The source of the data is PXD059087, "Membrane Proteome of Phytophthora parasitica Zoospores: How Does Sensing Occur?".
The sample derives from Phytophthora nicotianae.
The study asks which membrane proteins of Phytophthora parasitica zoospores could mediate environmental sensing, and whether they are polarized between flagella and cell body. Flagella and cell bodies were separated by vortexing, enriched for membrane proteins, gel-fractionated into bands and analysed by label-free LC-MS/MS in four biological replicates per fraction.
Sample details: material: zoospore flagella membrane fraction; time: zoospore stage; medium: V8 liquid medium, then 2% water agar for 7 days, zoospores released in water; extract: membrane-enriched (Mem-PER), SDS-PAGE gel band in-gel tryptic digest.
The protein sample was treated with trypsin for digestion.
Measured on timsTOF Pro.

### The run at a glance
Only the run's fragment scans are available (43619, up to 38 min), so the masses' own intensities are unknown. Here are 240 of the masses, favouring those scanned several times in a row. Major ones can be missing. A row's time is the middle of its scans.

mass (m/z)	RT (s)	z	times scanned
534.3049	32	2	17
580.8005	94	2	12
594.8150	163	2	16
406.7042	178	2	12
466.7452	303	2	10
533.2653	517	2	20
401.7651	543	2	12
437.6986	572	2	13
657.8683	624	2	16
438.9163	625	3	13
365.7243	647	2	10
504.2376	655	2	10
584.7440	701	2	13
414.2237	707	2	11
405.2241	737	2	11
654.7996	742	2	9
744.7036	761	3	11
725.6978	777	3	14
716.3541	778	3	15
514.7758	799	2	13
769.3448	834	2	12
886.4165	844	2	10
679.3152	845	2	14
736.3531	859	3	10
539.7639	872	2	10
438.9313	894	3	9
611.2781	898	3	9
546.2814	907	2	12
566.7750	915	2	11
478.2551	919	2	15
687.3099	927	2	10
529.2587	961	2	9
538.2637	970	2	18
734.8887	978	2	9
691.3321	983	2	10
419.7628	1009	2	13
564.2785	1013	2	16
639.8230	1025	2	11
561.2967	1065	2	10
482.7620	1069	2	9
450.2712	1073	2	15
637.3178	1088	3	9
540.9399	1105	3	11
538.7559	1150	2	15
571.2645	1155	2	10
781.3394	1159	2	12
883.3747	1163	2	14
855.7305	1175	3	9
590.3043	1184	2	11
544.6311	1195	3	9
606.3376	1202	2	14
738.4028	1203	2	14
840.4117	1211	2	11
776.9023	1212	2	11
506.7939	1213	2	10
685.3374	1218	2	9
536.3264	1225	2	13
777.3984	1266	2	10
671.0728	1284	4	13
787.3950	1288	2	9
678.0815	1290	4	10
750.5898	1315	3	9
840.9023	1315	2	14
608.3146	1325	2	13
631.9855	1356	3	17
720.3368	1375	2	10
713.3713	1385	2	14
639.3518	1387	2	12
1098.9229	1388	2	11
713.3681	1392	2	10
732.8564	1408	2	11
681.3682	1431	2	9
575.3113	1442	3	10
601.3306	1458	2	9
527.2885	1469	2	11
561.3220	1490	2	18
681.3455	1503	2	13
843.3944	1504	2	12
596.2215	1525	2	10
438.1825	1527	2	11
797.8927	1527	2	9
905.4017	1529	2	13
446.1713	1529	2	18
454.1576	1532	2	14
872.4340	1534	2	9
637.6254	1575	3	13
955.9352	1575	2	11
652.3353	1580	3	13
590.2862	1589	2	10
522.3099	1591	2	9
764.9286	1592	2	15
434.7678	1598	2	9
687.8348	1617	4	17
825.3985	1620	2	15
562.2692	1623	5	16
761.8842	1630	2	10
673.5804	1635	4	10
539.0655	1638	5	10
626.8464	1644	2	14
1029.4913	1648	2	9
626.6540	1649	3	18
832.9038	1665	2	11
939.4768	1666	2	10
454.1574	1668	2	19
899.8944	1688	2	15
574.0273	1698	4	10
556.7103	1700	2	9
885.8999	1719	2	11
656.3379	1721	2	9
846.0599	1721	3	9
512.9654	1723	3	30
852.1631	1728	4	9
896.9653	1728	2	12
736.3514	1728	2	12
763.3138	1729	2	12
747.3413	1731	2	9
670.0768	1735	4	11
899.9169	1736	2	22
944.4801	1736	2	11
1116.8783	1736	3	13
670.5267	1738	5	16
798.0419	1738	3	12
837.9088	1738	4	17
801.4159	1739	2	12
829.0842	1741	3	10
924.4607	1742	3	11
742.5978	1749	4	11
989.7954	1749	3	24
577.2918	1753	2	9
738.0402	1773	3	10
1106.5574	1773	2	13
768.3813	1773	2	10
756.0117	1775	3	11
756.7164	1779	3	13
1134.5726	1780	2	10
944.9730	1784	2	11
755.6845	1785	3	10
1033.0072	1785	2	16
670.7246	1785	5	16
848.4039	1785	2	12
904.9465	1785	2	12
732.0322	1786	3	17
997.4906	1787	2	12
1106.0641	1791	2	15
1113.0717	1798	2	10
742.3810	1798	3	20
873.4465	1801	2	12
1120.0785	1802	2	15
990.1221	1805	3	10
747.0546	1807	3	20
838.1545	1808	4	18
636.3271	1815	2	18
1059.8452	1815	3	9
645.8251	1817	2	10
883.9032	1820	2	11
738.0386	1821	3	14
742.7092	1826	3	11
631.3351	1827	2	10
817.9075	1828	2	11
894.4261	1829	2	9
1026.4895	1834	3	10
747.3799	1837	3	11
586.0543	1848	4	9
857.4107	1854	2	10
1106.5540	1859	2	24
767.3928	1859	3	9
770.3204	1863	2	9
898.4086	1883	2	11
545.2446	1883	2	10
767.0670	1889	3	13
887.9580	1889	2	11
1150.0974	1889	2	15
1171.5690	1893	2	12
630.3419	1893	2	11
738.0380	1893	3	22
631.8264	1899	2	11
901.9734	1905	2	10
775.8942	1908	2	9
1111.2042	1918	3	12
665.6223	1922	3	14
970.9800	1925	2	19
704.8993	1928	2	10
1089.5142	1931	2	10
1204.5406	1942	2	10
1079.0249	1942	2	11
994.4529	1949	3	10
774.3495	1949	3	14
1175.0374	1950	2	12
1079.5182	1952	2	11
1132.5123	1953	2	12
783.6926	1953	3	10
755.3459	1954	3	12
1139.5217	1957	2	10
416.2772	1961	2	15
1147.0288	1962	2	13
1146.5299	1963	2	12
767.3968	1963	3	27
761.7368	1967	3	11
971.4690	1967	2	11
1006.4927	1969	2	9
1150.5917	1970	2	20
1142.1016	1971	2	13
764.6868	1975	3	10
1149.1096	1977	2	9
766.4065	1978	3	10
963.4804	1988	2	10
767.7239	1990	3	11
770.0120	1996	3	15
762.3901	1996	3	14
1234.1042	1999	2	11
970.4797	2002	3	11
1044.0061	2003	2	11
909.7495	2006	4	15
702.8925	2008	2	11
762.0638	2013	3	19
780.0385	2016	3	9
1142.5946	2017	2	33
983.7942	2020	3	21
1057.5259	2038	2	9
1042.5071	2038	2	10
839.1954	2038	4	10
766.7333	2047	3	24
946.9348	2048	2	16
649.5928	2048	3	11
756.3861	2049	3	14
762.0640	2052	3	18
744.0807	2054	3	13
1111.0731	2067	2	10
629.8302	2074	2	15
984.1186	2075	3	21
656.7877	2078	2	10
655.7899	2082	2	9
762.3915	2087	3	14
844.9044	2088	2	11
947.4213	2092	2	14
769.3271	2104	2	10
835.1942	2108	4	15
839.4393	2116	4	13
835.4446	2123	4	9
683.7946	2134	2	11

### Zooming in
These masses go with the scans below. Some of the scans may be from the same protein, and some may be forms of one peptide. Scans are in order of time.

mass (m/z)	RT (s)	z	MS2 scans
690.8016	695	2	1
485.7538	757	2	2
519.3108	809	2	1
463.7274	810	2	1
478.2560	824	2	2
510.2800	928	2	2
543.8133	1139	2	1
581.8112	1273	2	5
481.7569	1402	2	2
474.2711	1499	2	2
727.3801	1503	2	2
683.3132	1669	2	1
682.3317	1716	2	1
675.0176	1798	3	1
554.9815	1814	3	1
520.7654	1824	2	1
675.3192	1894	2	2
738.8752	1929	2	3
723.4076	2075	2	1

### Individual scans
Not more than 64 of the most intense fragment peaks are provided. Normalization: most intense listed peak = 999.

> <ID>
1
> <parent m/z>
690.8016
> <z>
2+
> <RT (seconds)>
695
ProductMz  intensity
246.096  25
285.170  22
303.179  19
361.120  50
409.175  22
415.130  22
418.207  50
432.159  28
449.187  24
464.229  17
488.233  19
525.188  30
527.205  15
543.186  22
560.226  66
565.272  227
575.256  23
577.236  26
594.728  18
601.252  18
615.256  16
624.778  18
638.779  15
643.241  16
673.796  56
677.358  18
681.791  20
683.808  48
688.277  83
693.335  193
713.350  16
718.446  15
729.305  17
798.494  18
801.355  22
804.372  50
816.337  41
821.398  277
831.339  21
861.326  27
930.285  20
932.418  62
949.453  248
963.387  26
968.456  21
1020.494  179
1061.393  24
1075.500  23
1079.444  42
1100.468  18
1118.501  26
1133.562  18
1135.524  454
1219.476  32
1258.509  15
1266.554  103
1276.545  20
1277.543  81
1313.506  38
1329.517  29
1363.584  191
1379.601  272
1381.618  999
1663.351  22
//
Peptide candidates:
1) NMDAQQQFDQR, secure
Protein: t-SNARE coiled-coil homology domain-containing protein (L914_02762, W2HI23)
Matched peaks: 246.096 [b2]; 285.170 [y2-H2O]; 303.179 [y2]; 361.120 [b3]; 415.130 [b4-NH3]; 418.207 [y3]; 432.159 [b4]; 543.186 [b5-NH3]; 565.272 [y4]; 624.778 [y10-H2O^2+]; 688.277 [b6]; 693.335 [y5]; 804.372 [y6-NH3]; 816.337 [b7]; 821.398 [y6]; 932.418 [y7-NH3]; 949.453 [y7]; 1020.494 [y8]; 1118.501 [y9-NH3]; 1135.524 [y9]; 1266.554 [y10]

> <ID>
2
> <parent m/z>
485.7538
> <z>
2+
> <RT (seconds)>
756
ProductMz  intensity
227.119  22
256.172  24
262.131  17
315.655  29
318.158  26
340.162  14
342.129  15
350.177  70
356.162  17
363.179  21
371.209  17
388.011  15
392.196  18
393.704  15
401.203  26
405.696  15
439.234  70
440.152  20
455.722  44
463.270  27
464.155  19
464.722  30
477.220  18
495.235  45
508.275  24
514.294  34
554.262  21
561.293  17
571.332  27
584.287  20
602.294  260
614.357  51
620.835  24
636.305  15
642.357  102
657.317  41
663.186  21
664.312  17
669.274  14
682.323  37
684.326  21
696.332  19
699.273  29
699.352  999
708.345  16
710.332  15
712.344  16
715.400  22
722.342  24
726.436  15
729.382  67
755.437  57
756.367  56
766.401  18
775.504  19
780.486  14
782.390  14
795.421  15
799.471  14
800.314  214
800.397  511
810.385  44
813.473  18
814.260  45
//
Peptide candidates:
1) AVTPYTYR, favoured
Protein: EF-hand domain-containing protein (L914_08251, W2L8H9), if the peptide is right
Matched peaks: 350.177 [y5^2+]; 439.234 [y3]; 584.287 [y4-H2O]; 602.294 [y4]; 682.323 [y5-NH3]; 699.352 [y5]; 782.390 [y6-H2O]; 800.397 [y6]

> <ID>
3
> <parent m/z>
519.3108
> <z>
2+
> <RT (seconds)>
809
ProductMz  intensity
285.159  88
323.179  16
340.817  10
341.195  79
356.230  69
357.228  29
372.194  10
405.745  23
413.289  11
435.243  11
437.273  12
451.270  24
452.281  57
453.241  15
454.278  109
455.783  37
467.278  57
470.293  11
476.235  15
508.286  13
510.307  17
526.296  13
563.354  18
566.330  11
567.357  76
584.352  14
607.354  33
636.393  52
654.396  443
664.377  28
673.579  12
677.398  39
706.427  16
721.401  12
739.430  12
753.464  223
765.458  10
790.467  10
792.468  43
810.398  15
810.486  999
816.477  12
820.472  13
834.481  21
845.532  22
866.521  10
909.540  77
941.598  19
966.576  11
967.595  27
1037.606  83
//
Peptide candidates:
1) AGVGVSIIHGK, secure
Protein: coproporphyrinogen oxidase (L914_00101, W2P7P9)
Matched peaks: 285.159 [b4]; 341.195 [y3]; 405.745 [y8^2+]; 451.270 [int. SIIH]; 453.241 [b6-H2O]; 454.278 [y4]; 510.307 [prec-H2O^2+]; 566.330 [b7-H2O]; 567.357 [y5]; 636.393 [y6-H2O]; 654.396 [y6]; 753.464 [y7]; 792.468 [y8-H2O]; 810.486 [y8]; 816.477 [b9-H2O]; 834.481 [b9]; 909.540 [y9]; 966.576 [y10]

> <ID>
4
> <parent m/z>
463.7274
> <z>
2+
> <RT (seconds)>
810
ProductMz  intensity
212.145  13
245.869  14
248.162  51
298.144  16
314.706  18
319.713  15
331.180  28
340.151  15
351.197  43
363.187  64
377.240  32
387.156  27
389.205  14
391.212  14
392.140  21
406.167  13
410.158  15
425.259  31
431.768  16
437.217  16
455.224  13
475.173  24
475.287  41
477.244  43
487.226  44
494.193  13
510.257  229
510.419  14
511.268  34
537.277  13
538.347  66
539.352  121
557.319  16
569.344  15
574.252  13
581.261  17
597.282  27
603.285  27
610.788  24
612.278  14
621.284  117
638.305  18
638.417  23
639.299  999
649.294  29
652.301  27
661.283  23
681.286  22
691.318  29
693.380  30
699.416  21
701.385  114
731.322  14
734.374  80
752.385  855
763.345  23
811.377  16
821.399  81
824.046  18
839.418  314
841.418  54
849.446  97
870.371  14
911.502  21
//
Peptide candidates:
1) SSIEFDTK, secure
Protein: coproporphyrinogen oxidase (L914_00101, W2P7P9)
Matched peaks: 248.162 [y2]; 363.187 [y3]; 510.257 [y4]; 621.284 [y5-H2O]; 639.299 [y5]; 661.283 [b6-H2O]; 734.374 [y6-H2O]; 752.385 [y6]; 821.399 [y7-H2O]; 839.418 [y7]

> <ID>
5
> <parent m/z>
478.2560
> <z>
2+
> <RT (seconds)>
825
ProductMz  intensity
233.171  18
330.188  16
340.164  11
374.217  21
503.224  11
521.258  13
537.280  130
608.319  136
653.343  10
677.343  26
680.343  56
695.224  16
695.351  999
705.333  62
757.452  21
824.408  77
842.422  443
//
Peptide candidates:
1) IFSAYAQR, secure
Protein: Ubiquitin-like domain-containing protein (L915_10070, W2IWA2)
Matched peaks: 374.217 [y3]; 537.280 [y4]; 608.319 [y5]; 677.343 [y6-H2O]; 695.351 [y6]; 824.408 [y7-H2O]; 842.422 [y7]

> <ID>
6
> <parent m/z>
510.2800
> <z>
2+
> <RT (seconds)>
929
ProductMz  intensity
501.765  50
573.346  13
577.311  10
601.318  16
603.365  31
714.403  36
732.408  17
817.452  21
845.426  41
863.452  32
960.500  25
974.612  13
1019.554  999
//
Peptide candidates:
1) RMEALIMR, secure
Protein: coproporphyrinogen oxidase (L914_00101, W2P7P9)
Matched peaks: 501.765 [prec-NH3^2+]; 601.318 [b5]; 603.365 [y5]; 714.403 [b6]; 732.408 [y6]; 845.426 [b7]; 863.452 [y7]; 1019.554 [prec]

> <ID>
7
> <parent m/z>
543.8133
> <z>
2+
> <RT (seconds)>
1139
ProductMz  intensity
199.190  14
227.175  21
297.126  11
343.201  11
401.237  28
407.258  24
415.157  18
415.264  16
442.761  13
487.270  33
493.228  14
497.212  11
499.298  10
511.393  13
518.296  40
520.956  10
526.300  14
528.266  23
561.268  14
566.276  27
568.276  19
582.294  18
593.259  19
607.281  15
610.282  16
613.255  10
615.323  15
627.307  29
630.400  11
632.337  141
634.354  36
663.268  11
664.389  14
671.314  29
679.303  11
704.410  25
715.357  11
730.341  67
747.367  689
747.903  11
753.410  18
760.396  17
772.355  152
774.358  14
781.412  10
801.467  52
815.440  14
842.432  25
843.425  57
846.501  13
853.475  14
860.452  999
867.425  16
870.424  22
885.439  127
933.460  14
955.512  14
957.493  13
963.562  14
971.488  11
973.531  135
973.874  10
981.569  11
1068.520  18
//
Peptide candidates:
1) LLIDNANVSK, secure
Protein: EF-hand domain-containing protein (L914_08251, W2L8H9)
Matched peaks: 227.175 [b2]; 415.157 [int. DNAN]; 487.270 [y9^2+]; 518.296 [y5]; 632.337 [y6]; 730.341 [y7-NH3]; 747.367 [y7]; 842.432 [y8-H2O]; 843.425 [y8-NH3]; 853.475 [b8]; 860.452 [y8]; 955.512 [y9-H2O]; 973.531 [y9]

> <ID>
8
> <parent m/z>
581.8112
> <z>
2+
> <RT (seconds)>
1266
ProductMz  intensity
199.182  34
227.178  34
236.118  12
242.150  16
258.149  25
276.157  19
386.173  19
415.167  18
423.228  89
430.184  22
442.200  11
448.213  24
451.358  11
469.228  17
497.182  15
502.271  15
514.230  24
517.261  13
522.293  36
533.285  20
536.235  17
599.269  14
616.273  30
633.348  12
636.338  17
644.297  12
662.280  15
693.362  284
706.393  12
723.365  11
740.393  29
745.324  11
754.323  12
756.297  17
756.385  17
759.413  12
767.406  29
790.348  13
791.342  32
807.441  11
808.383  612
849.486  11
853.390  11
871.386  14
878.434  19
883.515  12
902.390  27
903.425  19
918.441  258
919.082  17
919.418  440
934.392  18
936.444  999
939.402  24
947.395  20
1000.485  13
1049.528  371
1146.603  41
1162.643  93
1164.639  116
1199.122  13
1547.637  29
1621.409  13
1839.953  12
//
Peptide candidates:
1) ILQDGNVFEK, secure
Protein: coproporphyrinogen oxidase (L914_00101, W2P7P9)
Matched peaks: 199.182 [a2]; 227.178 [b2]; 242.150 [int. LQ]; 258.149 [y2-H2O]; 276.157 [y2]; 423.228 [y3]; 522.293 [y4]; 636.338 [y5]; 693.362 [y6]; 723.365 [b7-NH3]; 740.393 [b7]; 808.383 [y7]; 918.441 [y8-H2O]; 919.418 [y8-NH3]; 936.444 [y8]; 1049.528 [y9]

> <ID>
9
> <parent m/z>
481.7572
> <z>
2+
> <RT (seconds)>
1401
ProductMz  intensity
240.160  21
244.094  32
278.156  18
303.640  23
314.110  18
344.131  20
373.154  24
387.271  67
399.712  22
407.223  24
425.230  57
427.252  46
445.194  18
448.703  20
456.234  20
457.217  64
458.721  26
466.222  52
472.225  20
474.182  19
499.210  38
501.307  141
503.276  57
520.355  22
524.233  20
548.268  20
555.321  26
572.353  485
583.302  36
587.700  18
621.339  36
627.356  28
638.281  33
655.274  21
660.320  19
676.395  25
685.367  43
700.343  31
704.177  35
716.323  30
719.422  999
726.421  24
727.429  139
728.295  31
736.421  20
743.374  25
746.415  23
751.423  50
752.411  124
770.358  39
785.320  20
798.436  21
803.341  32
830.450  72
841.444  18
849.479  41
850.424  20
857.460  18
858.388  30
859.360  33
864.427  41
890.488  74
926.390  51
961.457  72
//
Peptide candidates:
1) DQFANLVR, secure
Protein: Eukaryotic translation elongation factor 1 epsilon-1 (AM587_10009491, W2NAA5)
Matched peaks: 244.094 [b2]; 373.154 [b3-H2O]; 387.271 [y3]; 555.321 [y5-NH3]; 572.353 [y5]; 719.422 [y6]; 830.450 [y7-NH3]

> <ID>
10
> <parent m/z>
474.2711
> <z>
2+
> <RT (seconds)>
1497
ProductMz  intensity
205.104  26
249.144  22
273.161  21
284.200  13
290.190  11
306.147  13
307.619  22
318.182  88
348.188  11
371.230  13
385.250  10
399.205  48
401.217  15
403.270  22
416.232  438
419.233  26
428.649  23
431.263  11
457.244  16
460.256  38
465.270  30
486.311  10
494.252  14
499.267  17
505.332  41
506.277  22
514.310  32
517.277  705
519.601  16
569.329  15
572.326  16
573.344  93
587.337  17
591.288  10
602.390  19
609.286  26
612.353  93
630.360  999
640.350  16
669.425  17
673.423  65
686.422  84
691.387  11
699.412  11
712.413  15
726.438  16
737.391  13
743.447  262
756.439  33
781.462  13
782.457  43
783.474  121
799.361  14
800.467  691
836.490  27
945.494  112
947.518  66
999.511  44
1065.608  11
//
Peptide candidates:
1) FGLLTPGSR, secure
Protein: coproporphyrinogen oxidase (L914_00101, W2P7P9)
Matched peaks: 284.200 [int. GLL]; 290.190 [a3]; 318.182 [b3]; 385.250 [int. GLLT]; 399.205 [y4-NH3]; 403.270 [a4]; 416.232 [y4]; 431.263 [b4]; 465.270 [prec-H2O^2+]; 499.267 [y5-H2O]; 514.310 [b5-H2O]; 517.277 [y5]; 612.353 [y6-H2O]; 630.360 [y6]; 743.447 [y7]; 782.457 [y8-H2O]; 800.467 [y8]

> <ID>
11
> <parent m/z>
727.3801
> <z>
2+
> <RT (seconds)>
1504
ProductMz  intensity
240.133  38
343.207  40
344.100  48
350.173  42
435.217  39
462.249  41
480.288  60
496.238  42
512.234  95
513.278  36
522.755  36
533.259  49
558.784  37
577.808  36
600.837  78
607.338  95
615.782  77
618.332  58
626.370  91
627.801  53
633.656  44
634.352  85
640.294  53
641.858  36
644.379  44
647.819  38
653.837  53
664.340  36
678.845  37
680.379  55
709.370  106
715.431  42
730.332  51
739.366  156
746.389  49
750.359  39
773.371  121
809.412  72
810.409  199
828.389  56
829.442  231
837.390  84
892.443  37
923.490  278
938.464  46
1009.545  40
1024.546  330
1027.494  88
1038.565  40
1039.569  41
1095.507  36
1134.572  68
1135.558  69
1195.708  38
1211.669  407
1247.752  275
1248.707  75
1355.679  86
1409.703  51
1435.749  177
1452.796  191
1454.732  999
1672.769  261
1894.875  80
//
Peptide candidates:
1) STLQTLAVQYSDK, secure
Protein: Eukaryotic translation initiation factor 3 subunit C (AM587_10016354, A0A0W8C273)
Matched peaks: 462.249 [y8^2+]; 512.234 [y4]; 513.278 [b5-H2O]; 640.294 [y5]; 739.366 [y6]; 810.409 [y7]; 923.490 [y8]; 1024.546 [y9]; 1134.572 [y10-H2O]; 1135.558 [y10-NH3]

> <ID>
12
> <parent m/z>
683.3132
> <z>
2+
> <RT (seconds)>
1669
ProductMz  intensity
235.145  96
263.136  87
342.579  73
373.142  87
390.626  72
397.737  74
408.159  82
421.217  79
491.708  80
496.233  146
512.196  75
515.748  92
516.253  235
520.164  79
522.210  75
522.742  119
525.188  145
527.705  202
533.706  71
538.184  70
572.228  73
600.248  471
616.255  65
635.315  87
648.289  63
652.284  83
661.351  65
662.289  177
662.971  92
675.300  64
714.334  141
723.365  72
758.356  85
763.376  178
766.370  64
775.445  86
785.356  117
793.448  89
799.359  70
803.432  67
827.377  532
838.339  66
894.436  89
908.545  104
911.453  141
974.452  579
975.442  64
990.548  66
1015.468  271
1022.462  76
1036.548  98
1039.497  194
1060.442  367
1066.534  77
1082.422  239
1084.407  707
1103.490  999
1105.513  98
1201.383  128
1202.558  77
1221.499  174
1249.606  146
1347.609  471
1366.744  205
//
Peptide candidates:
1) YVEFNIM(ox)YDR, secure
Protein: coproporphyrinogen oxidase (L914_00101, W2P7P9)
Matched peaks: 235.145 [a2]; 600.248 [y4]; 763.376 [y6-CH4SO]; 827.377 [y6]; 974.452 [y7]; 1039.497 [y8-CH4SO]; 1103.490 [y8]; 1202.558 [y9]

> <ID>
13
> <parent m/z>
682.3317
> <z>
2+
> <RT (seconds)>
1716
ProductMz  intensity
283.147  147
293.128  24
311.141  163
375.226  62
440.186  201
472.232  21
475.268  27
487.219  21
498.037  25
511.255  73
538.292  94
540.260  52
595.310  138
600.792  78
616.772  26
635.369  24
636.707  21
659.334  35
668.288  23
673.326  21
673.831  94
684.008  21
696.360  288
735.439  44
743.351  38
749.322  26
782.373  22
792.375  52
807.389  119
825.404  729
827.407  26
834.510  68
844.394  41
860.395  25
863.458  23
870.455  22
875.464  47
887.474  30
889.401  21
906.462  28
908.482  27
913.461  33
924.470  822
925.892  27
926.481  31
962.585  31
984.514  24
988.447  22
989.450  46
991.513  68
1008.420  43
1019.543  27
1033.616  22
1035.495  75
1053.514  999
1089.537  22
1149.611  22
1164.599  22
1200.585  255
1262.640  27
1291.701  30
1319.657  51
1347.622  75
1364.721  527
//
Peptide candidates:
1) YFEVETGYLDK, secure
Protein: coproporphyrinogen oxidase (L914_00101, W2P7P9)
Matched peaks: 283.147 [a2]; 293.128 [b2-H2O]; 311.141 [b2]; 375.226 [y3]; 440.186 [b3]; 538.292 [y4]; 595.310 [y5]; 600.792 [y10^2+]; 668.288 [b5]; 673.326 [prec-H2O^2+]; 696.360 [y6]; 807.389 [y7-H2O]; 825.404 [y7]; 906.462 [y8-H2O]; 924.470 [y8]; 1035.495 [y9-H2O]; 1053.514 [y9]; 1200.585 [y10]

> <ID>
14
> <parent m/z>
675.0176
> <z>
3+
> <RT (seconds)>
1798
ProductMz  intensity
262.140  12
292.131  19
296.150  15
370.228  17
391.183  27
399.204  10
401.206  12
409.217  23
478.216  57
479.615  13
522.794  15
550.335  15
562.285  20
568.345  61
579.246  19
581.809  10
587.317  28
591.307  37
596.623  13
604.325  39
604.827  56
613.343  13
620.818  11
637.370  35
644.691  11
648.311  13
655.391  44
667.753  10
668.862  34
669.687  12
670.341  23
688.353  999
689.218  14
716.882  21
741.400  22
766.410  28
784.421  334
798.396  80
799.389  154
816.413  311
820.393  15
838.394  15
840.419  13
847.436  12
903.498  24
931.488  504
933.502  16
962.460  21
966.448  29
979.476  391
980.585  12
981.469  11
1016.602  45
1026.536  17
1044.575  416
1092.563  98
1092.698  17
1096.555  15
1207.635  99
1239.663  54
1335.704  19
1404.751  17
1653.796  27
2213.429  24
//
Peptide candidates:
1) KGAIPTSEFLYQPLSEDK, secure
Protein: coproporphyrinogen oxidase (L914_00101, W2P7P9)
Matched peaks: 262.140 [y2]; 292.131 [int. YQ]; 296.150 [y5^2+]; 391.183 [y3]; 478.216 [y4]; 522.794 [b10^2+]; 550.335 [b6-H2O]; 568.345 [b6]; 591.307 [y5]; 604.325 [b11^2+]; 604.827 [b11^2+ M+1]; 637.370 [b7-H2O]; 670.341 [y6-H2O]; 688.353 [y6]; 716.882 [b13^2+]; 766.410 [b8-H2O]; 784.421 [b8]; 798.396 [y7-H2O]; 799.389 [y7-NH3]; 816.413 [y7]; 903.498 [a9]; 931.488 [b9]; 962.460 [y8-NH3]; 979.476 [y8]; 1044.575 [b10]; 1092.563 [y9]; 1207.635 [b11]; 1335.704 [b12]; 1653.796 [y14]

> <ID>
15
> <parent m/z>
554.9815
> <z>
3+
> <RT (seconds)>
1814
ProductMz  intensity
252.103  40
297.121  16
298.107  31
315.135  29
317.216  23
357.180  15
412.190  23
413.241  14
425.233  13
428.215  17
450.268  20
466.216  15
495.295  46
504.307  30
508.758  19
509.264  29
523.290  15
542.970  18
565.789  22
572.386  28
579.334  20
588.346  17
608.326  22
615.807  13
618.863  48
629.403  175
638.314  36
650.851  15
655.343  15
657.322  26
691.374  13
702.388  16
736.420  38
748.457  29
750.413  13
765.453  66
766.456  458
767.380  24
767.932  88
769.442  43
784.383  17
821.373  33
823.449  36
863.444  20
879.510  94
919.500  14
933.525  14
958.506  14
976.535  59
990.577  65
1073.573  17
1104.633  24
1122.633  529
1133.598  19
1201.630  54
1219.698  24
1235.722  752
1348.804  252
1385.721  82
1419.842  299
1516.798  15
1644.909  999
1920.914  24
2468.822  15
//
Peptide candidates:
1) QDALLDQIHGGVVGLK, secure
Protein: t-SNARE coiled-coil homology domain-containing protein (L914_02762, W2HI23)
Matched peaks: 297.121 [b3-H2O]; 298.107 [b3-NH3]; 315.135 [b3]; 317.216 [y3]; 357.180 [int. LDQ]; 413.241 [int. DALL]; 428.215 [b4]; 504.307 [y10^2+]; 508.758 [b9-H2O^2+]; 509.264 [b9-NH3^2+]; 523.290 [b5-H2O]; 565.789 [b11-H2O^2+]; 572.386 [y6]; 615.807 [b12-NH3^2+]; 629.403 [y7]; 638.314 [b6-H2O]; 750.413 [b15-NH3^2+]; 766.456 [y8]; 767.932 [y15^2+]; 784.383 [b7]; 990.577 [y10-NH3]; 1104.633 [y11-H2O]; 1122.633 [y11]; 1235.722 [y12]; 1348.804 [y13]; 1385.721 [b14-H2O]; 1419.842 [y14]; 1516.798 [b15]

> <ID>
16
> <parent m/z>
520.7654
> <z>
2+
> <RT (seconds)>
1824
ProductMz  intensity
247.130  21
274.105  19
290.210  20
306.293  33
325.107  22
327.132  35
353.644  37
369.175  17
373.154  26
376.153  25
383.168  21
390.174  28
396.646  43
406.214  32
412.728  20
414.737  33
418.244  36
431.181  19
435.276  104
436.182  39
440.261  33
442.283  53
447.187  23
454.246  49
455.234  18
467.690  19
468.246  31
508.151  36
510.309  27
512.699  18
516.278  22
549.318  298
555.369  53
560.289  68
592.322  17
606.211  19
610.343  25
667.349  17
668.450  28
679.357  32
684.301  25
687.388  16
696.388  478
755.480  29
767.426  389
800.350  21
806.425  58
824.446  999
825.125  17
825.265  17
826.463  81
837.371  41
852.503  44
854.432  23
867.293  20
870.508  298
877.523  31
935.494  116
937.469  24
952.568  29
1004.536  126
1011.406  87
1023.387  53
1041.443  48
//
Peptide candidates:
1) DTGAFNFIR, secure
Protein: EF-hand domain-containing protein (L914_08251, W2L8H9)
Matched peaks: 274.105 [b3]; 327.132 [b4-H2O]; 412.728 [y7^2+]; 418.244 [y3-NH3]; 435.276 [y3]; 454.246 [y8-H2O^2+]; 549.318 [y4]; 679.357 [y5-NH3]; 696.388 [y5]; 767.426 [y6]; 824.446 [y7]

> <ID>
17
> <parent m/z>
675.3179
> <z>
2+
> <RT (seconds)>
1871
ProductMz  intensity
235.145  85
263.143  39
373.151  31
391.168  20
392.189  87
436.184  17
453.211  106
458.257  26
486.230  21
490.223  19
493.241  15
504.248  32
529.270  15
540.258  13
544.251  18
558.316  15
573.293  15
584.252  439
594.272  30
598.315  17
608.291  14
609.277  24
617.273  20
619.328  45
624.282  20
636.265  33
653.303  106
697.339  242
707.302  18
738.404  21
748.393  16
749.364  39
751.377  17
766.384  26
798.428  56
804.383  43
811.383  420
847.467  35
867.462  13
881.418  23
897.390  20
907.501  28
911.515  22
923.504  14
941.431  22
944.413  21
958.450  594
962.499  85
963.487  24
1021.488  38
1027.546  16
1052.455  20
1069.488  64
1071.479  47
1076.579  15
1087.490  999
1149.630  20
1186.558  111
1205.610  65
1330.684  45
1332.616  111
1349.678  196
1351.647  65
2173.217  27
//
Relative to scan 12, the neutral mass is about 15.99 Da lighter. Moved by the same mass: that scan's y4 to 584.252, y6 to 811.383, y7 to 958.450, y8 to 1087.490, y9 to 1186.558.
Peptide candidates:
1) YVEFNIMYDR, secure
Protein: coproporphyrinogen oxidase (L914_00101, W2P7P9)
Matched peaks: 235.145 [a2]; 263.143 [b2]; 392.189 [b3]; 436.184 [y3-NH3]; 453.211 [y3]; 504.248 [int. EFNI]; 544.251 [y8^2+]; 584.252 [y4]; 636.265 [b5-NH3]; 653.303 [b5]; 697.339 [y5]; 749.364 [b6-NH3]; 766.384 [b6]; 811.383 [y6]; 941.431 [y7-NH3]; 958.450 [y7]; 1069.488 [y8-H2O]; 1087.490 [y8]; 1186.558 [y9]

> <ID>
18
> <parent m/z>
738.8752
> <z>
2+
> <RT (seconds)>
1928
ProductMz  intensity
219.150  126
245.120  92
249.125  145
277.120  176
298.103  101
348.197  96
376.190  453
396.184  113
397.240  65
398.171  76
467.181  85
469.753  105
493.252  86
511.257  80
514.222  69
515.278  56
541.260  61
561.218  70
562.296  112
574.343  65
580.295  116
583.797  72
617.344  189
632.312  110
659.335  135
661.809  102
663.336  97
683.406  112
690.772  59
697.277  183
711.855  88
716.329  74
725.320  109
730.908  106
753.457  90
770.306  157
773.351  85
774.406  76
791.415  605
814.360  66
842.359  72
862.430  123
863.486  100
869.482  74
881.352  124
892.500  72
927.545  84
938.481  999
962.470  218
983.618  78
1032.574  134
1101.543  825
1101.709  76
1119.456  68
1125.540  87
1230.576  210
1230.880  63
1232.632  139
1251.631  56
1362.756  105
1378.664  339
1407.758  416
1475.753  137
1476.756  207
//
Peptide candidates:
1) VFEYFSSVEIEK, secure
Protein: EF-hand domain-containing protein (L914_08251, W2L8H9)
Matched peaks: 219.150 [a2]; 348.197 [a3]; 376.190 [b3]; 398.171 [int. YFS]; 469.753 [y8^2+]; 617.344 [y5]; 773.351 [b6]; 791.415 [y7]; 842.359 [b7-H2O]; 938.481 [y8]; 1101.543 [y9]; 1230.576 [y10]

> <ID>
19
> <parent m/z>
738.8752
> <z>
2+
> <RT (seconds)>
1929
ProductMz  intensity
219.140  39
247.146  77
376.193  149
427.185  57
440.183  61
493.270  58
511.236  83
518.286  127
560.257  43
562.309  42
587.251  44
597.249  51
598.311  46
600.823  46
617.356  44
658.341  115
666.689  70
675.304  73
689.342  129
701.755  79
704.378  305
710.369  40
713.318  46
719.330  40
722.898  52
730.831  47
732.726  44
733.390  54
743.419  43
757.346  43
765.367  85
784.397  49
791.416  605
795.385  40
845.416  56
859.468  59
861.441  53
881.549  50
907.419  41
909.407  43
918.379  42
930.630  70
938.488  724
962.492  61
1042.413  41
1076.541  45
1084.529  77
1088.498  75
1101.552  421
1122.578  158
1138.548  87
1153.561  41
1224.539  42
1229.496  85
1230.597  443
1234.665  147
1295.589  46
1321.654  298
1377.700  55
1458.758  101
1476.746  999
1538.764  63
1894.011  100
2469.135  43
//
Same precursor as scan 18 and at about the same time. Recurring here: that scan's b3, y5, y7, y8, y9 and y10.
Peptide candidates:
1) VFEYFSSVEIEK, secure
Protein: EF-hand domain-containing protein (L914_08251, W2L8H9)
Matched peaks: 247.146 [b2]; 376.193 [b3]; 440.183 [int. FEY]; 518.286 [y4]; 587.251 [int. FEYF]; 617.356 [y5]; 689.342 [y11^2+]; 704.378 [y6]; 791.416 [y7]; 938.488 [y8]; 1084.529 [y9-NH3]; 1088.498 [b9]; 1101.552 [y9]; 1230.597 [y10]

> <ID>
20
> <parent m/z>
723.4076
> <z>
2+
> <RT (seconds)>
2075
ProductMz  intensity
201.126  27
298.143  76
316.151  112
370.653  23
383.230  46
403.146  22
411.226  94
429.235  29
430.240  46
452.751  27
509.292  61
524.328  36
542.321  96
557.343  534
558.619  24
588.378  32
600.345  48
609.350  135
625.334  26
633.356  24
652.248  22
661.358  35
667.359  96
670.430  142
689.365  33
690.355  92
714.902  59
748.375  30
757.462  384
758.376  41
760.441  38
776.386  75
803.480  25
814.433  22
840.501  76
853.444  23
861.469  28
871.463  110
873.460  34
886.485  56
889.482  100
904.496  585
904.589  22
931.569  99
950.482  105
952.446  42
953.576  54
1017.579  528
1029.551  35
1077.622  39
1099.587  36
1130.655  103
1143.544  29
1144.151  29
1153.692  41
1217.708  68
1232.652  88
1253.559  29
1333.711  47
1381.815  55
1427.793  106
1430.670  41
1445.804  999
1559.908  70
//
Peptide candidates:
1) VESILM(ox)SLPLTAR, secure
Protein: coproporphyrinogen oxidase (L914_00101, W2P7P9)
Matched peaks: 201.126 [a2]; 298.143 [b3-H2O]; 316.151 [b3]; 383.230 [int. PLTA]; 411.226 [b4-H2O]; 429.235 [b4]; 452.751 [y8^2+]; 509.292 [y9^2+]; 542.321 [b5]; 557.343 [y5]; 600.345 [y11-H2O^2+]; 609.350 [y11^2+]; 661.358 [a6]; 670.430 [y6]; 689.365 [b6]; 714.902 [prec-NH3^2+]; 757.462 [y7]; 758.376 [b7-H2O]; 776.386 [b7]; 840.501 [y8-CH4SO]; 871.463 [b8-H2O]; 886.485 [y8-H2O]; 889.482 [b8]; 904.496 [y8]; 953.576 [y9-CH4SO]; 1017.579 [y9]; 1130.655 [y10]; 1153.692 [y11-CH4SO]; 1217.708 [y11]; 1445.804 [prec]

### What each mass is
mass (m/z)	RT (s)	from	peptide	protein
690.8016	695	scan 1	NMDAQQQFDQR	t-SNARE coiled-coil homology domain-containing protein (W2HI23)
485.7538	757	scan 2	AVTPYTYR (uncertain)	EF-hand domain-containing protein (W2L8H9), if the peptide is right
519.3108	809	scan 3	AGVGVSIIHGK	coproporphyrinogen oxidase (W2P7P9)
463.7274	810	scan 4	SSIEFDTK	coproporphyrinogen oxidase (W2P7P9)
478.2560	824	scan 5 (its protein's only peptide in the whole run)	IFSAYAQR	Ubiquitin-like domain-containing protein (W2IWA2) (rests on one peptide)
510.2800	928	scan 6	RMEALIMR	coproporphyrinogen oxidase (W2P7P9)
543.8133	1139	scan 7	LLIDNANVSK	EF-hand domain-containing protein (W2L8H9)
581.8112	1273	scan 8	ILQDGNVFEK	coproporphyrinogen oxidase (W2P7P9)
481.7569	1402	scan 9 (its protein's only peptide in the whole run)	DQFANLVR	Eukaryotic translation elongation factor 1 epsilon-1 (W2NAA5) (rests on one peptide)
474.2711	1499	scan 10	FGLLTPGSR	coproporphyrinogen oxidase (W2P7P9)
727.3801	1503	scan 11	STLQTLAVQYSDK	Eukaryotic translation initiation factor 3 subunit C (A0A0W8C273)
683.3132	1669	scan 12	YVEFNIM(ox)YDR	coproporphyrinogen oxidase (W2P7P9)
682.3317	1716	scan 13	YFEVETGYLDK	coproporphyrinogen oxidase (W2P7P9)
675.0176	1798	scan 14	KGAIPTSEFLYQPLSEDK	coproporphyrinogen oxidase (W2P7P9)
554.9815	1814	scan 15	QDALLDQIHGGVVGLK	t-SNARE coiled-coil homology domain-containing protein (W2HI23)
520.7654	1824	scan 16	DTGAFNFIR	EF-hand domain-containing protein (W2L8H9)
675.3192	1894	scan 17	YVEFNIMYDR	coproporphyrinogen oxidase (W2P7P9)
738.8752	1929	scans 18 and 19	VFEYFSSVEIEK	EF-hand domain-containing protein (W2L8H9)
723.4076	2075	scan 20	VESILM(ox)SLPLTAR	coproporphyrinogen oxidase (W2P7P9)

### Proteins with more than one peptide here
- Scans 1 and 15: 2 peptides of t-SNARE coiled-coil homology domain-containing protein (L914_02762, W2HI23). These scans cover residues 10-20 and 28-43 of its 115 residues.
- Scans 3, 4, 6, 8, 10, 12, 13, 14, 17 and 20: 9 peptides of coproporphyrinogen oxidase (L914_00101, W2P7P9). These scans cover residues 86-103, 107-114, 120-127, 162-182, 231-241, 365-374 and 378-399 of its 450 residues.
- Scans 7, 16, 18 and 19: 3 peptides of EF-hand domain-containing protein (L914_08251, W2L8H9). These scans cover residues 66-77, 132-141 and 443-451 of its 461 residues. Scan 2 may belong here too.